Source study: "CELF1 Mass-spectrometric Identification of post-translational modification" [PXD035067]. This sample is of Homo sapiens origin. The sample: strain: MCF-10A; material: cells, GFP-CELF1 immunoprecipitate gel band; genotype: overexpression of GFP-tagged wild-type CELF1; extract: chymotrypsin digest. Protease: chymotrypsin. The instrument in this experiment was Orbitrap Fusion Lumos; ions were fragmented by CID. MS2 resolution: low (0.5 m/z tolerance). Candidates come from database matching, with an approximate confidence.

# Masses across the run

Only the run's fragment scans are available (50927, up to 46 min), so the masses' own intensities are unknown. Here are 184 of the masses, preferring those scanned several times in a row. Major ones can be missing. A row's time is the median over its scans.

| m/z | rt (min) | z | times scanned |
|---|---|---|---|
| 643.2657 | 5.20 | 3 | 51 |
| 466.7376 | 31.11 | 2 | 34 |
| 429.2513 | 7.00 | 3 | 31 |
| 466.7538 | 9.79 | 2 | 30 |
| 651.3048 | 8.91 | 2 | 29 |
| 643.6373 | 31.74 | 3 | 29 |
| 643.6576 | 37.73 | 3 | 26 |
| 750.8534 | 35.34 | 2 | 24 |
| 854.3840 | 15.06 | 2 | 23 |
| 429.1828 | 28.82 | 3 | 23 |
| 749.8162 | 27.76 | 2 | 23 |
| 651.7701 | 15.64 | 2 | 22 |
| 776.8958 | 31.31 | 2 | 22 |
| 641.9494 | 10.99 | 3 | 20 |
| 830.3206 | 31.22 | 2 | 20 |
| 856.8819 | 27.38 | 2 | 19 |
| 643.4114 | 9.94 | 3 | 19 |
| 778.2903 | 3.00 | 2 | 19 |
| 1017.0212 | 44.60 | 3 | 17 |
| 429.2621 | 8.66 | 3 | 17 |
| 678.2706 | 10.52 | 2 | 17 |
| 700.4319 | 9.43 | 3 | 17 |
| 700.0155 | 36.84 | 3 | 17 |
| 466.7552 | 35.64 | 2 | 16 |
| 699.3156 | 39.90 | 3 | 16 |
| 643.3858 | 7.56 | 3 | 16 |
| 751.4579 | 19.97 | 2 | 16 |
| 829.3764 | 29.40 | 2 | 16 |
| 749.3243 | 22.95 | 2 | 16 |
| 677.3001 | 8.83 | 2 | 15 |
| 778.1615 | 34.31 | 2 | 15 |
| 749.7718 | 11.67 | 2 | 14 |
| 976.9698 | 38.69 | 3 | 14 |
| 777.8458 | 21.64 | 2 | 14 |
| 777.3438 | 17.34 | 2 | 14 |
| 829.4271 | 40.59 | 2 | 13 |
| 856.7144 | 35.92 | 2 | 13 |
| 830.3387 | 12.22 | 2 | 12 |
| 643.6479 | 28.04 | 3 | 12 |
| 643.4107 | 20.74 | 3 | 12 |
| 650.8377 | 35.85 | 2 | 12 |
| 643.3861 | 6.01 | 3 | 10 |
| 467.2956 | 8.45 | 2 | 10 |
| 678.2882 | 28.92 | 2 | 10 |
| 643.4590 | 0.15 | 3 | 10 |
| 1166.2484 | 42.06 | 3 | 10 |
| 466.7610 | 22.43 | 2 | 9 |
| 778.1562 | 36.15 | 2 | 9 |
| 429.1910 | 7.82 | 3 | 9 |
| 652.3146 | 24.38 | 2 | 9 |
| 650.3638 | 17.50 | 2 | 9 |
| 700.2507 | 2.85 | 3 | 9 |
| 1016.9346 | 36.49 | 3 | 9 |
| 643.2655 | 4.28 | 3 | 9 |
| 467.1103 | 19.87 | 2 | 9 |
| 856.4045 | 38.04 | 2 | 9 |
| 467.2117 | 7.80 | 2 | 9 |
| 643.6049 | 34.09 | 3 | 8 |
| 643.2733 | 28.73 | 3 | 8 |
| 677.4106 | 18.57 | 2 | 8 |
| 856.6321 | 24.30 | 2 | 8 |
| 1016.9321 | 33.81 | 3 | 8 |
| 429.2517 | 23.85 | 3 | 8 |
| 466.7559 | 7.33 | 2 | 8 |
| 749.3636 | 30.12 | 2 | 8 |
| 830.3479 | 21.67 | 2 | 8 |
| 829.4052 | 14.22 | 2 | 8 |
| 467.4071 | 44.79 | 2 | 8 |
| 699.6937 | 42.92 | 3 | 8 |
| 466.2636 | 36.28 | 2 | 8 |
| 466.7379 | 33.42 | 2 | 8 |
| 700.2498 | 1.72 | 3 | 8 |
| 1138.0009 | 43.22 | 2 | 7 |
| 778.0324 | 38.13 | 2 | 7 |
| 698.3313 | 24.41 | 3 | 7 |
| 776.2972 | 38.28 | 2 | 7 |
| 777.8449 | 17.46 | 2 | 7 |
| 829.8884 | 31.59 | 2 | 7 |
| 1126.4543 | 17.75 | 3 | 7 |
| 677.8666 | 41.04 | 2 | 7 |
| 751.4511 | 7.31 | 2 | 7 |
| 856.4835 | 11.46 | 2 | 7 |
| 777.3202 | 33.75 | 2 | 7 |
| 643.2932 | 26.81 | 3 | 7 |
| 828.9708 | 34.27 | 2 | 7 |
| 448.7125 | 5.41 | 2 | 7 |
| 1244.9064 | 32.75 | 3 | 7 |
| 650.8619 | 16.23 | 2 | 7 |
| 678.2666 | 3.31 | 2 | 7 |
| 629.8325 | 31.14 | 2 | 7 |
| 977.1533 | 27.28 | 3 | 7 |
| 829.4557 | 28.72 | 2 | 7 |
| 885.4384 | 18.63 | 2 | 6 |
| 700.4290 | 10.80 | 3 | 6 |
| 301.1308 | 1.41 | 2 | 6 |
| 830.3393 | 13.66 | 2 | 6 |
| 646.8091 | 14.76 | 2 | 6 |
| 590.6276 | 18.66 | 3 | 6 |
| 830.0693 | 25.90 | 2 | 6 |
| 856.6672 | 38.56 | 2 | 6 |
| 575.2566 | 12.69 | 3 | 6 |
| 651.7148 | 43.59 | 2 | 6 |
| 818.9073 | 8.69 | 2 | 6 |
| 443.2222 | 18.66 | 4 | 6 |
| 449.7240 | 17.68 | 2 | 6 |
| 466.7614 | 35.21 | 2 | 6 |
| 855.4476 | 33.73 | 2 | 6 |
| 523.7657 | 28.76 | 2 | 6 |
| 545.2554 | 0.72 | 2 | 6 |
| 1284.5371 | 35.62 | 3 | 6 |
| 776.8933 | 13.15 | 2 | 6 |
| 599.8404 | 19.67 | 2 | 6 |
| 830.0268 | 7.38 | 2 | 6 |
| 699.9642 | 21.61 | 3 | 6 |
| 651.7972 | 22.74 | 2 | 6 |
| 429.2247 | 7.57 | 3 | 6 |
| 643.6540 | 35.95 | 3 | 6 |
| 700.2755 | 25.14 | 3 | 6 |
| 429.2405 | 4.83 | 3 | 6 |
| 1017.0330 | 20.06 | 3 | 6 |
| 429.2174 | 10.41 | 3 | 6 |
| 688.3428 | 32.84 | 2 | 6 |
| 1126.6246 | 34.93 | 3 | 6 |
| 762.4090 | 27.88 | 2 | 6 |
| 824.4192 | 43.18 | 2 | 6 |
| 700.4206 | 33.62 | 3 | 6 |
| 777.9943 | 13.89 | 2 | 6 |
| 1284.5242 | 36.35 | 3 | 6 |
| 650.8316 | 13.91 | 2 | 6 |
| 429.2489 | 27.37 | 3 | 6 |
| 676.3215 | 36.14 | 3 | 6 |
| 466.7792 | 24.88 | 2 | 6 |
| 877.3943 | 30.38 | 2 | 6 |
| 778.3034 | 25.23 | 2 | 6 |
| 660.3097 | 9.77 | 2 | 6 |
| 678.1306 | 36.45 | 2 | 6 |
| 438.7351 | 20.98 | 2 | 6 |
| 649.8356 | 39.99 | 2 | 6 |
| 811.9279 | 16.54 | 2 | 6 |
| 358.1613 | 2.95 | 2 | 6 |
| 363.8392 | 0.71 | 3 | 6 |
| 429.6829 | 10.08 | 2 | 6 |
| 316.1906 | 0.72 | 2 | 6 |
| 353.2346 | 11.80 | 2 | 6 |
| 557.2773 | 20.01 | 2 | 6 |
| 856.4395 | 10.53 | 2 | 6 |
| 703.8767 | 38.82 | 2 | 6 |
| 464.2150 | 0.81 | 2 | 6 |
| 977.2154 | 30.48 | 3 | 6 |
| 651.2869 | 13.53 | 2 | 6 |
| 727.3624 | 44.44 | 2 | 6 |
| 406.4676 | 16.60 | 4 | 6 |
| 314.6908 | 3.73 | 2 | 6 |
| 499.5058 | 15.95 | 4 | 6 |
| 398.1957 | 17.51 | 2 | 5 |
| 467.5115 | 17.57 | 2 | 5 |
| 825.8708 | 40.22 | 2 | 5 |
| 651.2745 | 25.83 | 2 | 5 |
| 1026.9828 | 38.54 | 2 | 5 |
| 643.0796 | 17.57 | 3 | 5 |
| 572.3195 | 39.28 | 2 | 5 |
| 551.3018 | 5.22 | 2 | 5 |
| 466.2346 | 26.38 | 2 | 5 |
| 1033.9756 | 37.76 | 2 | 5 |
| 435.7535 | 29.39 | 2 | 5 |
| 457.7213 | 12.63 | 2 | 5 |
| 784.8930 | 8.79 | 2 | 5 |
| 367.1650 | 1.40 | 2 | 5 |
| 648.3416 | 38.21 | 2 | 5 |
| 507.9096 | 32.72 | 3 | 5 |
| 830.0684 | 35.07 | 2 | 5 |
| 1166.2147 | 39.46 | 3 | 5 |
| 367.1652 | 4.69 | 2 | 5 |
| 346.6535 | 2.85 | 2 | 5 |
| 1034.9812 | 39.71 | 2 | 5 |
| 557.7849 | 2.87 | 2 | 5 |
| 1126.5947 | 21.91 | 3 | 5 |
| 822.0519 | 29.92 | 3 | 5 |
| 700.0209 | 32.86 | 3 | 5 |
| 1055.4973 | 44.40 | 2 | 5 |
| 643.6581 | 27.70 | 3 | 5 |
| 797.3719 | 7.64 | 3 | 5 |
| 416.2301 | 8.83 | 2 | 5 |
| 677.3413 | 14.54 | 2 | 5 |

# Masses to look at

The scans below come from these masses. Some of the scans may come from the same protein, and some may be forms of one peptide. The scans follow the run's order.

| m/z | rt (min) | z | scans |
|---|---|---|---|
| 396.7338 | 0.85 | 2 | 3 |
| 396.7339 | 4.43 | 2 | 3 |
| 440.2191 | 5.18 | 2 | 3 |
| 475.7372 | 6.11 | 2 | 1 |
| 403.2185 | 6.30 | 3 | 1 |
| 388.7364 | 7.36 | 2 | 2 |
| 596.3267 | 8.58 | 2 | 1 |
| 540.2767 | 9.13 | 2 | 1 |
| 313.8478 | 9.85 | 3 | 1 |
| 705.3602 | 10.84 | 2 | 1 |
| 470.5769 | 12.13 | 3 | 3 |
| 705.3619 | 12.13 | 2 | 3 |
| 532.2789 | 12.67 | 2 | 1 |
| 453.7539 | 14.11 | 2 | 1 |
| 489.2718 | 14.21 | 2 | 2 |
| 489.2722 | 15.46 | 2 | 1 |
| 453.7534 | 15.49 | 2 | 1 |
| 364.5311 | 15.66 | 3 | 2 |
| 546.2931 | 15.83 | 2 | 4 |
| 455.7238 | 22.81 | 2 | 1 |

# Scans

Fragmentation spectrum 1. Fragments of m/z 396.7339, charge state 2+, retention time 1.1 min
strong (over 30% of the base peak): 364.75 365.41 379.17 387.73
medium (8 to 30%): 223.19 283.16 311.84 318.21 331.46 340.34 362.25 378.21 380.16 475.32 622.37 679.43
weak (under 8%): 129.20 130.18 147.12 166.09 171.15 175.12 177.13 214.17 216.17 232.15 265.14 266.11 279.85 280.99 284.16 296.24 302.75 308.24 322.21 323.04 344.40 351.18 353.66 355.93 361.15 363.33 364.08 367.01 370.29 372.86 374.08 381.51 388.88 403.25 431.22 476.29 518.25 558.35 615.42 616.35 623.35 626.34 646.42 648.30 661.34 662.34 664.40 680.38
Fragment assignments:
| m/z | ion |
|---|---|
| 147.12 | y1 +K |
| 362.25 | y3 +SK |
| 475.32 | y4 +I |
| 622.37 | y5 +M[Oxidation] |
| 311.84 | y5++ |
| 679.43 | y6 +G |
| 340.34 | y6++ |
| 171.15 | b2 +IG |
| 318.21 | b3 +M[Oxidation] |
| 431.22 | b4 +I |
| 518.25 | b5 +S |
| 646.42 | b6 +K |
| 661.34 | y6-H2O |
| 387.73 | precursor-H2O++ |
| 363.33 | y3 isotope |
| 476.29 | y4 isotope |
| 623.35 | y5 isotope |
| 680.38 | y6 isotope |
Candidates:
  IGM[Oxidation]ISKK (99%)
From: CUGBP Elav-like family member 1 (CELF1, Q92879)

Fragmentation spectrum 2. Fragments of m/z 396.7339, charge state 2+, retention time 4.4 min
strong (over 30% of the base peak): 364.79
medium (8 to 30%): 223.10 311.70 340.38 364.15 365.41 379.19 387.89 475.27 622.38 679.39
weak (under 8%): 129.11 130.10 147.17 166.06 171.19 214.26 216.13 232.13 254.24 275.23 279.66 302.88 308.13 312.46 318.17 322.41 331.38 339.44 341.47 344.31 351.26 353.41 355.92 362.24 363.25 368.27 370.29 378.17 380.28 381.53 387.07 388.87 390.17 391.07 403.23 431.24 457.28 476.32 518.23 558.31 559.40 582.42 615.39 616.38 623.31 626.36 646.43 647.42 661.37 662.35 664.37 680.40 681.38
Same precursor as scan 1, but 3 min later. Shared peaks include scan 1's b6, y1, y3, y4, y5, y5++, y6 and y6++.
Fragment assignments:
| m/z | ion |
|---|---|
| 147.17 | y1 +K |
| 362.24 | y3 +SK |
| 475.27 | y4 +I |
| 622.38 | y5 +M[Oxidation] |
| 311.70 | y5++ |
| 679.39 | y6 +G |
| 340.38 | y6++ |
| 171.19 | b2 +IG |
| 318.17 | b3 +M[Oxidation] |
| 431.24 | b4 +I |
| 518.23 | b5 +S |
| 646.43 | b6 +K |
| 129.11 | y1-H2O |
| 661.37 | y6-H2O |
| 403.23 | a4 |
| 387.89 | precursor-H2O++ |
| 363.25 | y3 isotope |
| 476.32 | y4 isotope |
| 623.31 | y5 isotope |
| 647.42 | b6 isotope |
| 680.40 | y6 isotope |
Candidates:
  IGM[Oxidation]ISKK (99%)
From: CUGBP Elav-like family member 1 (CELF1, Q92879)

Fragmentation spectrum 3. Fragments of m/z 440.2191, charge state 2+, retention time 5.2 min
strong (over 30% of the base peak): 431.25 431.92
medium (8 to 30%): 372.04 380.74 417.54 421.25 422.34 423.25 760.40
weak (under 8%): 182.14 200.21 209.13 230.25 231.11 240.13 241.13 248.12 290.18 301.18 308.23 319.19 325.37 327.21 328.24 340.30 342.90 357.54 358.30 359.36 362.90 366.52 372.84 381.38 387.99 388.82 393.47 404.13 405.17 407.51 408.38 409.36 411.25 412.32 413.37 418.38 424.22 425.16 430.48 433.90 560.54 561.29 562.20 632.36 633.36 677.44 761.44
Fragment assignments:
| m/z | ion |
|---|---|
| 248.12 | y2 +QT |
| 319.19 | y3 +A |
| 561.29 | b5 |
| 632.36 | b6 +A |
| 760.40 | b7 +Q |
| 301.18 | y3-H2O |
| 380.74 | b7++ or y7-H2O++ |
| 431.25 | precursor-H2O++ |
| 562.20 | b5 isotope |
| 633.36 | b6 isotope |
Candidates:
  TTRAMAQT (99%)
From: CUGBP Elav-like family member 1 (CELF1, Q92879)

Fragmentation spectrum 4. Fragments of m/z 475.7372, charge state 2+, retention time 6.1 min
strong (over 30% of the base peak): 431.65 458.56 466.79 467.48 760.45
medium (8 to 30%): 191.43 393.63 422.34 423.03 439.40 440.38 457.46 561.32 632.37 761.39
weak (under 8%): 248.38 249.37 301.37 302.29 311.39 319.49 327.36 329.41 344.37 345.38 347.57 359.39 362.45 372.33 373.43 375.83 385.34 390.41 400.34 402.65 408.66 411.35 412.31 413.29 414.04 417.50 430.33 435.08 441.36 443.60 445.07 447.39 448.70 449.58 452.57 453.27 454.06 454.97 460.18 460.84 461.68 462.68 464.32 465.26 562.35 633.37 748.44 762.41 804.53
Against scan 3, the neutral mass is about 71.04 Da heavier. The peaks in common include scan 3's b5, b6 and b7.
Fragment assignments:
| m/z | ion |
|---|---|
| 748.44 | y7 |
| 359.39 | b3 +TTR |
| 430.33 | b4 +A |
| 561.32 | b5 +M |
| 632.37 | b6 +A |
| 760.45 | b7 +Q |
| 412.31 | b4-H2O |
| 413.29 | b4-NH3 |
| 422.34 | b8-H2O++ |
| 466.79 | precursor-H2O++ |
| 562.35 | b5 isotope |
| 633.37 | b6 isotope |
| 761.39 | b7 isotope |
Candidates:
  TTRAMAQTA (99%)
From: CUGBP Elav-like family member 1 (CELF1, Q92879)

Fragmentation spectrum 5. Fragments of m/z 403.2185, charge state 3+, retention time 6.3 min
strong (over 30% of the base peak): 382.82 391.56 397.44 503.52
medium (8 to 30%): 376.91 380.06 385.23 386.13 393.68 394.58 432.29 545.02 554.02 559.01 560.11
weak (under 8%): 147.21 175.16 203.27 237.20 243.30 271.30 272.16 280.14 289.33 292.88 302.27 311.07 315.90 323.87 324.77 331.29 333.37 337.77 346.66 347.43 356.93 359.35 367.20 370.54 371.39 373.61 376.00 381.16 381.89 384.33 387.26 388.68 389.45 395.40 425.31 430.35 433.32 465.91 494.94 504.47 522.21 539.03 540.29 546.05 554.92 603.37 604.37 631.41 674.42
Fragment assignments:
| m/z | ion |
|---|---|
| 147.21 | y1 +K |
| 432.29 | y4 +TAI |
| 631.41 | y6 +AQ |
| 503.52 | y9++ +RAM[Oxidation] |
| 554.02 | y10++ +T |
| 359.35 | b3 +TTR |
| 545.02 | y10-H2O++ |
| 175.16 | a2 |
| 397.44 | precursor-H2O+++ |
| 433.32 | y4 isotope |
Candidates:
  TTRAM[Oxidation]AQTAIK (99%)
From: CUGBP Elav-like family member 1 (CELF1, Q92879)

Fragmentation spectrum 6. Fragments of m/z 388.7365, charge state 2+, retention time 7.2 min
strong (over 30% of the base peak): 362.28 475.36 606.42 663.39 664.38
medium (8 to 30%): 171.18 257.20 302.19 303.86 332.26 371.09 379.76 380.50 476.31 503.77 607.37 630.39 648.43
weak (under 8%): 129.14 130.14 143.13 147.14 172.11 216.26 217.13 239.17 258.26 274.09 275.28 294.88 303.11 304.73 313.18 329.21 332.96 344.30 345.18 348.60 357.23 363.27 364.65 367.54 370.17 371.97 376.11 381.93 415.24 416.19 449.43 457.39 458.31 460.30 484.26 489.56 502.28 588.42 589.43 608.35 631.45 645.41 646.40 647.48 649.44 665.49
Relative to scan 1, this peptide measures about 15.99 Da lighter. Shared peaks include scan 1's b2, y1, y3 and y4. Moved by the same mass: that scan's b3 to 302.19, b4 to 415.24, b5 to 502.28, b6 to 630.39, y5 to 606.42.
Fragment assignments:
| m/z | ion |
|---|---|
| 147.14 | y1 +K |
| 275.28 | y2 +K |
| 362.28 | y3 +S |
| 475.36 | y4 +I |
| 606.42 | y5 +M |
| 303.86 | y5++ |
| 663.39 | y6 +G |
| 332.26 | y6++ |
| 171.18 | b2 +IG |
| 302.19 | b3 +M |
| 415.24 | b4 +I |
| 502.28 | b5 +S |
| 630.39 | b6 +K |
| 129.14 | y1-H2O |
| 257.20 | y2-H2O |
| 344.30 | y3-H2O |
| 457.39 | y4-H2O |
| 588.42 | y5-H2O |
| 645.41 | y6-H2O |
| 484.26 | b5-H2O |
| 143.13 | a2 |
| 379.76 | precursor-H2O++ |
| 363.27 | y3 isotope |
| 416.19 | b4 isotope |
| 476.31 | y4 isotope |
| 607.37 | y5 isotope |
| 631.45 | b6 isotope |
| 664.38 | y6 isotope |
Candidates:
  IGMISKK (99%)
From: CUGBP Elav-like family member 1 (CELF1, Q92879)

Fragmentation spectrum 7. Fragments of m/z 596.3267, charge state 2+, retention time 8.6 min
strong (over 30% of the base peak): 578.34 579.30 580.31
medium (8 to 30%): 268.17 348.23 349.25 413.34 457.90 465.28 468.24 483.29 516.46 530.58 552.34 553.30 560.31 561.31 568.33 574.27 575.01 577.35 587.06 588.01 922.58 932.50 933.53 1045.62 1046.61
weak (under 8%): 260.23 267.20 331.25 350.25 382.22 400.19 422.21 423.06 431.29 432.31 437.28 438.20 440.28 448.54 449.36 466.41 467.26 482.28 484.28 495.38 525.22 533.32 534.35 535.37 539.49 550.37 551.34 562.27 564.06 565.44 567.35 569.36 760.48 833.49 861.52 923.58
Compared with scan 3, this peptide measures about 312.22 Da heavier. Shared peaks include that scan's b5 and b7. Shifted by that mass: scan 3's y2 to 560.31 (y5 here).
Fragment assignments:
| m/z | ion |
|---|---|
| 260.23 | y2 +IK |
| 432.31 | y4 +TA |
| 560.31 | y5 +Q |
| 495.38 | y9++ |
| 561.31 | b5 |
| 760.48 | b7 +AQ |
| 861.52 | b8 +T |
| 932.50 | b9 +A |
| 1045.62 | b10 +I |
| 413.34 | b4-NH3 |
| 533.32 | a5 |
| 562.27 | b5 isotope |
| 933.53 | b9 isotope |
| 1046.61 | b10 isotope |
Candidates:
  TTRAMAQTAIK (99%)
From: CUGBP Elav-like family member 1 (CELF1, Q92879)

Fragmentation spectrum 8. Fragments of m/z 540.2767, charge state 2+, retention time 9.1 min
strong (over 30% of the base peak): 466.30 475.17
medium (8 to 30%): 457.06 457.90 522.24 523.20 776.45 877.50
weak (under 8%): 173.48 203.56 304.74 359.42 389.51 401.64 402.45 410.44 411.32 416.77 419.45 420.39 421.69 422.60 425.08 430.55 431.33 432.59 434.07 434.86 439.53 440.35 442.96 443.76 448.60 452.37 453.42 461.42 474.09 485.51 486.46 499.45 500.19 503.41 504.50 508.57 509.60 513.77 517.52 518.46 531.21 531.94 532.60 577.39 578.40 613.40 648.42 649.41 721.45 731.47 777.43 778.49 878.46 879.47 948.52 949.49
Fragment assignments:
| m/z | ion |
|---|---|
| 577.39 | b5 |
| 648.42 | b6 +A |
| 776.45 | b7 +Q |
| 948.52 | b9 +TA |
| 475.17 | b9++ |
| 877.50 | y8 or b8 |
| 578.40 | b5 isotope |
| 649.41 | b6 isotope |
| 777.43 | b7 isotope |
| 949.49 | b9 isotope |
Candidates:
  TTRAM[Oxidation]AQTAI (99%)
From: CUGBP Elav-like family member 1 (CELF1, Q92879)

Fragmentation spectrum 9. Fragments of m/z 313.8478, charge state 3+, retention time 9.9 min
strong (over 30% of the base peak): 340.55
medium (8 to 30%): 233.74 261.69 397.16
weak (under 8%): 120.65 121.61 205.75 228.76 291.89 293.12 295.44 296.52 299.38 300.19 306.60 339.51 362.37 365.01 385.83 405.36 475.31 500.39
Compared with scan 1, the neutral mass is about 147.07 Da heavier. Shared peaks include scan 1's y3, y4 and y6++.
Fragment assignments:
| m/z | ion |
|---|---|
| 362.37 | y3 +SKK |
| 475.31 | y4 +I |
| 340.55 | y6++ +GM[Oxidation] |
| 397.16 | b7++ or y7++ |
Candidates:
  FIGM[Oxidation]ISKK (99%)
From: CUGBP Elav-like family member 1 (CELF1, Q92879)

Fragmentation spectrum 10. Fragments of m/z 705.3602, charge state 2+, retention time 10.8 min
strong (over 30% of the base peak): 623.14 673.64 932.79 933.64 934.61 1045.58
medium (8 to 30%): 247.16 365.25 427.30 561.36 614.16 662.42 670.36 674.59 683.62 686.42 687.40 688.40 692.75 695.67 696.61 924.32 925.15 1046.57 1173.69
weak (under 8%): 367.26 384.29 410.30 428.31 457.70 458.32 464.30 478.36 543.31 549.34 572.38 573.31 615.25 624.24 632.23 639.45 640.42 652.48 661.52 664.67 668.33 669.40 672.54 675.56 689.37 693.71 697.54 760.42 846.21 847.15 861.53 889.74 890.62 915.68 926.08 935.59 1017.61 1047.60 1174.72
Relative to scan 7, the neutral mass is about 218.07 Da heavier. The peaks in common include that scan's b5, b8 and b10. Moved by the same mass: scan 7's y2 to 478.36 (y4 here).
Fragment assignments:
| m/z | ion |
|---|---|
| 365.25 | y3 +KAM[Oxidation] |
| 478.36 | y4 +I |
| 549.34 | y5 +A |
| 561.36 | b5 |
| 861.53 | b8 +AQT |
| 1045.58 | b10 +AI |
| 1173.69 | b11 +K |
| 623.14 | b12++ +A |
| 543.31 | b5-H2O |
| 1017.61 | a10 |
| 696.61 | precursor-H2O++ |
| 1046.57 | b10 isotope |
| 1174.72 | b11 isotope |
Candidates:
  TTRAMAQTAIKAM[Oxidation] (99%)
From: CUGBP Elav-like family member 1 (CELF1, Q92879)

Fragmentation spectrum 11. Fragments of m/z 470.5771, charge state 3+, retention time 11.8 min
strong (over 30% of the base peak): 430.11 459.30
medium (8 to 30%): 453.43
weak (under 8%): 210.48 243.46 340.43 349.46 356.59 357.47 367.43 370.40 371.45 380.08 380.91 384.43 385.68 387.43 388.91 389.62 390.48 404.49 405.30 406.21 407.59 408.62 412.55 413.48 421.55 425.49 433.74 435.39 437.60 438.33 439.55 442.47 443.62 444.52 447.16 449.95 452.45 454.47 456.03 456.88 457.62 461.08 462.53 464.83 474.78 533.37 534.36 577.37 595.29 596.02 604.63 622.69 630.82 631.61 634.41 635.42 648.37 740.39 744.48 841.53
Fragment assignments:
| m/z | ion |
|---|---|
| 533.37 | y5 |
| 634.41 | y6 +T |
| 430.11 | b4 |
| 388.91 | b7++ +M[Oxidation]AQ |
| 439.55 | b8++ +T |
| 474.78 | b9++ +A |
| 630.82 | b12++ +IKA |
| 534.36 | y5 isotope |
| 635.42 | y6 isotope |
Candidates:
  TTRAM[Oxidation]AQTAIKAM (99%)
From: CUGBP Elav-like family member 1 (CELF1, Q92879)

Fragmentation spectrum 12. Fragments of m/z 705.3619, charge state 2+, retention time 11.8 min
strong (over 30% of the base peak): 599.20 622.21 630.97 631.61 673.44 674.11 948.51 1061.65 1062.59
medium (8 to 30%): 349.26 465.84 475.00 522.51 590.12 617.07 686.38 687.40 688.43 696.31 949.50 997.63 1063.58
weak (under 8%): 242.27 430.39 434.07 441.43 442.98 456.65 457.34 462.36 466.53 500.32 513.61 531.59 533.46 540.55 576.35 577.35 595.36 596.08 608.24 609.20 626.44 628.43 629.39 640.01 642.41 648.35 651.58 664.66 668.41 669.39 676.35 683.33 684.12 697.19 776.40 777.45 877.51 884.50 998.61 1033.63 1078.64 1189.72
Same neutral mass as scan 11, in a different charge state and at about the same time. Recurring here: that scan's b4, b9++, b12++ and y5.
Fragment assignments:
| m/z | ion |
|---|---|
| 349.26 | y3 +KAM |
| 462.36 | y4 +I |
| 533.46 | y5 +A |
| 430.39 | b4 |
| 577.35 | b5 +M[Oxidation] |
| 648.35 | b6 +A |
| 776.40 | b7 +Q |
| 877.51 | b8 +T |
| 948.51 | b9 +A |
| 475.00 | b9++ |
| 1061.65 | b10 +I |
| 630.97 | b12++ +KA |
| 465.84 | b9-H2O++ |
| 522.51 | b10-H2O++ |
| 696.31 | precursor-H2O++ |
| 777.45 | b7 isotope |
| 949.50 | b9 isotope |
| 1062.59 | b10 isotope |
Candidates:
  TTRAM[Oxidation]AQTAIKAM (99%)
From: CUGBP Elav-like family member 1 (CELF1, Q92879)

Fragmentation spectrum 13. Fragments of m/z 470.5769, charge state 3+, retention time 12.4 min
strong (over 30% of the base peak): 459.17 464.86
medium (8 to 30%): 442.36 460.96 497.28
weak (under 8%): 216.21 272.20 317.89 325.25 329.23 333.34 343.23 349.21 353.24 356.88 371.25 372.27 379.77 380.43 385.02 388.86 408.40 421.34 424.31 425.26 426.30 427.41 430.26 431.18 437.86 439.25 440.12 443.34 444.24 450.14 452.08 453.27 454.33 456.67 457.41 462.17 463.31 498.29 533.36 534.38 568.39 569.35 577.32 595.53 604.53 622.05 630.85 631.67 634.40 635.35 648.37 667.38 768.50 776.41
The same neutral mass as scan 12, at another charge. Recurring here: scan 12's b4, b12++ and y5.
Fragment assignments:
| m/z | ion |
|---|---|
| 533.36 | y5 |
| 634.40 | y6 +T |
| 430.26 | b4 |
| 388.86 | b7++ +M[Oxidation]AQ |
| 439.25 | b8++ +T |
| 630.85 | b12++ |
| 464.86 | precursor-H2O+++ |
| 534.38 | y5 isotope |
| 635.35 | y6 isotope |
Candidates:
  TTRAM[Oxidation]AQTAIKAM (99%)
From: CUGBP Elav-like family member 1 (CELF1, Q92879)

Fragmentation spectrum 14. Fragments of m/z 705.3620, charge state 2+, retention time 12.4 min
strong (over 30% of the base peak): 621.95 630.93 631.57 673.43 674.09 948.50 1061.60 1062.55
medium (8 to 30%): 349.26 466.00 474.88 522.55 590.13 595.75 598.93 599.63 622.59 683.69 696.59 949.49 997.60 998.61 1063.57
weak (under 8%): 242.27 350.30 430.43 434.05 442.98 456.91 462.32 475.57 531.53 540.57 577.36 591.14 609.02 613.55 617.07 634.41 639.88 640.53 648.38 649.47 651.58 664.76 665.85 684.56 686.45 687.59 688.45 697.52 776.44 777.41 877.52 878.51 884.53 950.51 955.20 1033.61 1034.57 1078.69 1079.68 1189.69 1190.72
Same neutral mass as scan 11, in a different charge state. Shared peaks include scan 11's b4, b9++, b12++ and y6.
Fragment assignments:
| m/z | ion |
|---|---|
| 349.26 | y3 +KAM |
| 462.32 | y4 +I |
| 634.41 | y6 +TA |
| 430.43 | b4 |
| 577.36 | b5 +M[Oxidation] |
| 648.38 | b6 +A |
| 776.44 | b7 +Q |
| 877.52 | b8 +T |
| 948.50 | b9 +A |
| 474.88 | b9++ |
| 1061.60 | b10 +I |
| 630.93 | b12++ +KA |
| 696.59 | precursor-H2O++ |
| 350.30 | y3 isotope |
| 777.41 | b7 isotope |
| 878.51 | b8 isotope |
| 949.49 | b9 isotope |
| 1062.55 | b10 isotope |
Candidates:
  TTRAM[Oxidation]AQTAIKAM (99%)
From: CUGBP Elav-like family member 1 (CELF1, Q92879)

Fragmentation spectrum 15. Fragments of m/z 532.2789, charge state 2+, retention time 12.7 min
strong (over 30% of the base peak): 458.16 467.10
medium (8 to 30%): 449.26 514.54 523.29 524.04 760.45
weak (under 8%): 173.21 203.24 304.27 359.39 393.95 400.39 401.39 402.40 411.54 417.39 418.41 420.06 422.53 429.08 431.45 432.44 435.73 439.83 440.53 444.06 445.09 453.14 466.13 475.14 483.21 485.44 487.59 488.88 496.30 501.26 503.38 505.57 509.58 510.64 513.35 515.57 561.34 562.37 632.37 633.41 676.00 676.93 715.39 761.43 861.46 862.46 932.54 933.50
Relative to scan 8, the neutral mass is about 16.00 Da lighter. Moved by the same mass, divided by the ion's charge: scan 8's b5 to 561.34, b6 to 632.37, b7 to 760.45, b9 to 932.54, b9++ to 467.10.
Fragment assignments:
| m/z | ion |
|---|---|
| 304.27 | y3 +TAI |
| 503.38 | y5 +AQ |
| 561.34 | b5 |
| 632.37 | b6 +A |
| 760.45 | b7 +Q |
| 932.54 | b9 +TA |
| 467.10 | b9++ |
| 523.29 | precursor-H2O++ |
| 562.37 | b5 isotope |
| 633.41 | b6 isotope |
| 761.43 | b7 isotope |
| 933.50 | b9 isotope |
Candidates:
  TTRAMAQTAI (99%)
From: CUGBP Elav-like family member 1 (CELF1, Q92879)

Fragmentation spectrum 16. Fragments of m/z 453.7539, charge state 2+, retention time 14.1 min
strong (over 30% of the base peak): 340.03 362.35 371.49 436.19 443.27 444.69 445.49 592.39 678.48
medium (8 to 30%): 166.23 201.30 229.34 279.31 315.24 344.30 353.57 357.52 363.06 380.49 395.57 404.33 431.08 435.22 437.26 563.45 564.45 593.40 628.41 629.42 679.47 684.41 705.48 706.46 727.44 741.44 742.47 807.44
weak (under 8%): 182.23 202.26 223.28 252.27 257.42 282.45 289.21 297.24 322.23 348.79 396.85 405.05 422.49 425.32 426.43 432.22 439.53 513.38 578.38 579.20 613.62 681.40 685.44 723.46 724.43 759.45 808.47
Fragment assignments:
| m/z | ion |
|---|---|
| 166.23 | y1 +F |
| 279.31 | y2 +L |
| 563.45 | y4 +RK |
| 282.45 | y4++ |
| 678.48 | y5 +D |
| 340.03 | y5++ |
| 807.44 | y6 +E |
| 404.33 | y6++ |
| 344.30 | b3 +VED |
| 628.41 | b5 +RK |
| 741.44 | b6 +L |
| 371.49 | b6++ |
| 723.46 | b6-H2O |
| 201.30 | a2 |
| 444.69 | precursor-H2O++ |
| 564.45 | y4 isotope |
| 629.42 | b5 isotope |
| 679.47 | y5 isotope |
| 742.47 | b6 isotope |
| 808.47 | y6 isotope |
Candidates:
  VEDRKLF (98%)
From: CUGBP Elav-like family member 1 (CELF1, Q92879) (or a close relative)

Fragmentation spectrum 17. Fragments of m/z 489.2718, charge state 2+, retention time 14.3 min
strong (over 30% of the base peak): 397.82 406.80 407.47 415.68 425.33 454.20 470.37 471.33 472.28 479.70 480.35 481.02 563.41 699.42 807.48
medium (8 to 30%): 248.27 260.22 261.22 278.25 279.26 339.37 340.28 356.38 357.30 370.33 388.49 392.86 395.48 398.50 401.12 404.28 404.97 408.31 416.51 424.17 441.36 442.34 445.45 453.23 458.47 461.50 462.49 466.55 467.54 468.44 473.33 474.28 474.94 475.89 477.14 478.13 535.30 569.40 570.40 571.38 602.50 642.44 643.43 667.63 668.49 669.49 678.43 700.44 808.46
Compared with scan 16, this peptide measures about 71.04 Da heavier. Recurring here: scan 16's y4, y5 and y6. Shifted by that mass, divided by the ion's charge: that scan's b5 to 699.42 (b6 here), b6++ to 406.80 (b7++ here).
Fragment assignments:
| m/z | ion |
|---|---|
| 407.47 | y3 +KLF |
| 563.41 | y4 +R |
| 678.43 | y5 +D |
| 807.48 | y6 +E |
| 699.42 | b6 |
| 406.80 | b7++ +L |
| 480.35 | precursor-H2O++ |
| 408.31 | y3 isotope |
| 700.44 | b6 isotope |
| 808.46 | y6 isotope |
Candidates:
  AVEDRKLF (99%)
From: CUGBP Elav-like family member 1 (CELF1, Q92879) (or a close relative)

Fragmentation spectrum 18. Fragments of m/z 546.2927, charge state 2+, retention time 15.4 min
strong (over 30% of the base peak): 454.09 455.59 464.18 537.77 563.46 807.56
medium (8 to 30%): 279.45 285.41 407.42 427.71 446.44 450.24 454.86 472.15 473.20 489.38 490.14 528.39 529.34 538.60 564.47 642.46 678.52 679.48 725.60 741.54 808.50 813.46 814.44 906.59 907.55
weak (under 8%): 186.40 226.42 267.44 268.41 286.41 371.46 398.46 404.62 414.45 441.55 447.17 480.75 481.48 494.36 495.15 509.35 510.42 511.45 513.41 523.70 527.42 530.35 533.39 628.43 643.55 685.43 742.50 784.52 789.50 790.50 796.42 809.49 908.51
Relative to scan 17, this peptide measures about 114.04 Da heavier. Shared peaks include that scan's y3, y4, y5 and y6. Moved by the same mass, divided by the ion's charge: scan 17's b6 to 813.46 (b7 here), b7++ to 464.18 (b8++ here).
Fragment assignments:
| m/z | ion |
|---|---|
| 407.42 | y3 +KLF |
| 563.46 | y4 +R |
| 678.52 | y5 +D |
| 807.56 | y6 +E |
| 906.59 | y7 +V |
| 454.09 | y7++ |
| 489.38 | y8++ +A |
| 285.41 | b3 +NAV |
| 414.45 | b4 +E |
| 529.34 | b5 +D |
| 685.43 | b6 +R |
| 813.46 | b7 +K |
| 464.18 | b8++ +L |
| 789.50 | y6-H2O |
| 511.45 | b5-H2O |
| 796.42 | b7-NH3 |
| 537.77 | precursor-H2O++ |
| 530.35 | b5 isotope |
| 564.47 | y4 isotope |
| 679.48 | y5 isotope |
| 808.50 | y6 isotope |
| 814.44 | b7 isotope |
| 907.55 | y7 isotope |
Candidates:
  NAVEDRKLF (99%)
From: CUGBP Elav-like family member 1 (CELF1, Q92879) (or a close relative)

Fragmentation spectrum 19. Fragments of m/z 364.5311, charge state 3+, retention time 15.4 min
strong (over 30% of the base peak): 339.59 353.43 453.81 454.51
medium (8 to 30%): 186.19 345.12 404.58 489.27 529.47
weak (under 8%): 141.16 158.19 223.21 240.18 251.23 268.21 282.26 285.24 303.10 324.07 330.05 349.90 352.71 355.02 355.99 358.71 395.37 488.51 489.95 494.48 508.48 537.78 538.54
The same neutral mass as scan 18, in a different charge state and at about the same time. The peaks in common include scan 18's b5, y7++ and y8++.
Fragment assignments:
| m/z | ion |
|---|---|
| 282.26 | y4++ |
| 339.59 | y5++ +D |
| 404.58 | y6++ +E |
| 453.81 | y7++ +V |
| 489.27 | y8++ +A |
| 186.19 | b2 +NA |
| 529.47 | b5 +VED |
| 395.37 | y6-H2O++ |
| 158.19 | a2 |
| 358.71 | precursor-H2O+++ |
Candidates:
  NAVEDRKLF (99%)
From: CUGBP Elav-like family member 1 (CELF1, Q92879) (or a close relative)

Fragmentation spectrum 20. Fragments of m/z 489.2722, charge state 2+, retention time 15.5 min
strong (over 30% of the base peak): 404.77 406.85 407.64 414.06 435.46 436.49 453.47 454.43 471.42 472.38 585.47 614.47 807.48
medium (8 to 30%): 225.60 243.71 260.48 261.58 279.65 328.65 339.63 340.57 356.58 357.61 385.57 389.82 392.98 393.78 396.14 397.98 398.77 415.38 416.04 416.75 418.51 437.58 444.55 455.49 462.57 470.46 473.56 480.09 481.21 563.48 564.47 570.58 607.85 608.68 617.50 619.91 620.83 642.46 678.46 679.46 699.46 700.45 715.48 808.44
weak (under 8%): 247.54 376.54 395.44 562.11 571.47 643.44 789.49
The same precursor as scan 17. Recurring here: scan 17's b6, b7++, y4, y5 and y6.
Fragment assignments:
| m/z | ion |
|---|---|
| 563.48 | y4 |
| 678.46 | y5 +D |
| 807.48 | y6 +E |
| 699.46 | b6 |
| 406.85 | b7++ +L |
| 789.49 | y6-H2O |
| 395.44 | y6-H2O++ |
| 564.47 | y4 isotope |
| 679.46 | y5 isotope |
| 700.45 | b6 isotope |
| 808.44 | y6 isotope |
Candidates:
  AVEDRKLF (99%)
From: CUGBP Elav-like family member 1 (CELF1, Q92879) (or a close relative)

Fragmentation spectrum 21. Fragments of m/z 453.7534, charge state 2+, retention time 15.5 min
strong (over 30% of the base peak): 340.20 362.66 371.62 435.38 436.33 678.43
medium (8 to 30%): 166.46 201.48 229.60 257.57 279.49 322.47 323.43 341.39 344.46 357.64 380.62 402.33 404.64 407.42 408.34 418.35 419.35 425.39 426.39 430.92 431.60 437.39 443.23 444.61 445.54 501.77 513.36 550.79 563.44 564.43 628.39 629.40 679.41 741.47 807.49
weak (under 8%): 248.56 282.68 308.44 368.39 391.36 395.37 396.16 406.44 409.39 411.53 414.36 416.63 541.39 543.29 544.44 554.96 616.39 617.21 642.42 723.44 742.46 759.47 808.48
Same precursor as scan 16. The peaks in common include scan 16's b5, b6, b6++, y4, y5 and y6.
Fragment assignments:
| m/z | ion |
|---|---|
| 407.42 | y3 +KLF |
| 563.44 | y4 +R |
| 678.43 | y5 +D |
| 807.49 | y6 +E |
| 628.39 | b5 |
| 741.47 | b6 +L |
| 371.62 | b6++ |
| 723.44 | b6-H2O |
| 564.43 | y4 isotope |
| 629.40 | b5 isotope |
| 679.41 | y5 isotope |
| 742.46 | b6 isotope |
| 808.48 | y6 isotope |
Candidates:
  VEDRKLF (99%)
From: CUGBP Elav-like family member 1 (CELF1, Q92879) (or a close relative)

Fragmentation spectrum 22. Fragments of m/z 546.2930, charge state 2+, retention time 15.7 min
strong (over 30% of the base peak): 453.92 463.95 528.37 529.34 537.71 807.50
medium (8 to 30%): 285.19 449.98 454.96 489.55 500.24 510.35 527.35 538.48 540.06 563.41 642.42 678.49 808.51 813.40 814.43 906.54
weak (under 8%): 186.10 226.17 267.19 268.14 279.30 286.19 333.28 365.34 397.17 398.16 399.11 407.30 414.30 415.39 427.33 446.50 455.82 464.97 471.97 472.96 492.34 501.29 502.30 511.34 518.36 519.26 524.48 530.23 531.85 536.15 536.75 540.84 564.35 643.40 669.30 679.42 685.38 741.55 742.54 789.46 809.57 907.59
The same neutral mass as scan 19, at another charge and at about the same time. Recurring here: scan 19's b2, y7++ and y8++.
Fragment assignments:
| m/z | ion |
|---|---|
| 279.30 | y2 +LF |
| 407.30 | y3 +K |
| 563.41 | y4 +R |
| 678.49 | y5 +D |
| 807.50 | y6 +E |
| 906.54 | y7 +V |
| 453.92 | y7++ |
| 489.55 | y8++ +A |
| 186.10 | b2 +NA |
| 285.19 | b3 +V |
| 414.30 | b4 +E |
| 685.38 | b6 +DR |
| 813.40 | b7 +K |
| 463.95 | b8++ +L |
| 789.46 | y6-H2O |
| 267.19 | b3-H2O |
| 268.14 | b3-NH3 |
| 397.17 | b4-NH3 |
| 537.71 | precursor-H2O++ |
| 564.35 | y4 isotope |
| 679.42 | y5 isotope |
| 808.51 | y6 isotope |
| 814.43 | b7 isotope |
| 907.59 | y7 isotope |
Candidates:
  NAVEDRKLF (99%)
From: CUGBP Elav-like family member 1 (CELF1, Q92879) (or a close relative)

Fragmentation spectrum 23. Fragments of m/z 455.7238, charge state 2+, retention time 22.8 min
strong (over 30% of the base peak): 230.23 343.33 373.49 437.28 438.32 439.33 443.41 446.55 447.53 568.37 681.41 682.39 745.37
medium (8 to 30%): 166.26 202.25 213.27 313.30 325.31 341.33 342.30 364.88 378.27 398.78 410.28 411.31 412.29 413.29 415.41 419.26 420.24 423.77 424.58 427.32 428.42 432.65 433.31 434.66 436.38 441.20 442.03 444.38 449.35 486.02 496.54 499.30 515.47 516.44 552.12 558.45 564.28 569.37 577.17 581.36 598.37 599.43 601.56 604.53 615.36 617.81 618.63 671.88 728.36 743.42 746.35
Fragment assignments:
| m/z | ion |
|---|---|
| 166.26 | y1 +F |
| 313.30 | y2 +M[Oxidation] |
| 412.29 | y3 +V |
| 568.37 | y4 +R |
| 681.41 | y5 +I |
| 230.23 | b2 +ND |
| 343.33 | b3 +I |
| 499.30 | b4 +R |
| 598.37 | b5 +V |
| 745.37 | b6 +M[Oxidation] |
| 373.49 | b6++ |
| 213.27 | b2-NH3 |
| 325.31 | b3-H2O |
| 581.36 | b5-NH3 |
| 202.25 | a2 |
| 446.55 | precursor-H2O++ |
| 413.29 | y3 isotope |
| 569.37 | y4 isotope |
| 599.43 | b5 isotope |
| 682.39 | y5 isotope |
| 746.35 | b6 isotope |
Candidates:
  NDIRVM[Oxidation]F (99%)
From: CUGBP Elav-like family member 1 (CELF1, Q92879) (or a close relative)

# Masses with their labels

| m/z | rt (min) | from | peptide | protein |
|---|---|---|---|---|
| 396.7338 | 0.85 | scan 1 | IGM[Oxidation]ISKK | CELF1 |
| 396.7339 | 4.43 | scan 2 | IGM[Oxidation]ISKK | CELF1 |
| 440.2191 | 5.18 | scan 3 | TTRAMAQT | CELF1 |
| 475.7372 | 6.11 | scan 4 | TTRAMAQTA | CELF1 |
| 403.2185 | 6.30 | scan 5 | TTRAM[Oxidation]AQTAIK | CELF1 |
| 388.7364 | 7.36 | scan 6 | IGMISKK | CELF1 |
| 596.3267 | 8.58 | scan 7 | TTRAMAQTAIK | CELF1 |
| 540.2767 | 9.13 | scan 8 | TTRAM[Oxidation]AQTAI | CELF1 |
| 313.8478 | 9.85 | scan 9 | FIGM[Oxidation]ISKK | CELF1 |
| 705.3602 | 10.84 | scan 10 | TTRAMAQTAIKAM[Oxidation] | CELF1 |
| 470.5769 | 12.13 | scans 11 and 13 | TTRAM[Oxidation]AQTAIKAM | CELF1 |
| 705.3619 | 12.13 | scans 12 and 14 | TTRAM[Oxidation]AQTAIKAM | CELF1 |
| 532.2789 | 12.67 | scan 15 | TTRAMAQTAI | CELF1 |
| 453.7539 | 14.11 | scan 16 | VEDRKLF | CELF1 (or a close relative) |
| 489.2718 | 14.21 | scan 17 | AVEDRKLF | CELF1 (or a close relative) |
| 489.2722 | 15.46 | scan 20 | AVEDRKLF | CELF1 (or a close relative) |
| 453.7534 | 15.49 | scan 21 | VEDRKLF | CELF1 (or a close relative) |
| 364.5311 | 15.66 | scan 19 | NAVEDRKLF | CELF1 (or a close relative) |
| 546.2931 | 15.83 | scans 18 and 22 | NAVEDRKLF | CELF1 (or a close relative) |
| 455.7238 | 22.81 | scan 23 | NDIRVM[Oxidation]F | CELF1 (or a close relative) |

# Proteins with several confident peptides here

- Scans 1, 2, 3, 4, 5, 6, 7, 8, 9, 10, 11, 12, 13, 14, 15, 16, 17, 18, 19, 20, 21, 22 and 23: 11 peptides of CUGBP Elav-like family member 1 (CELF1, Q92879). These scans cover residues 103-118, 122-128 and 156-168 of its 486 residues. 4 of the peptides could also come from a close relative.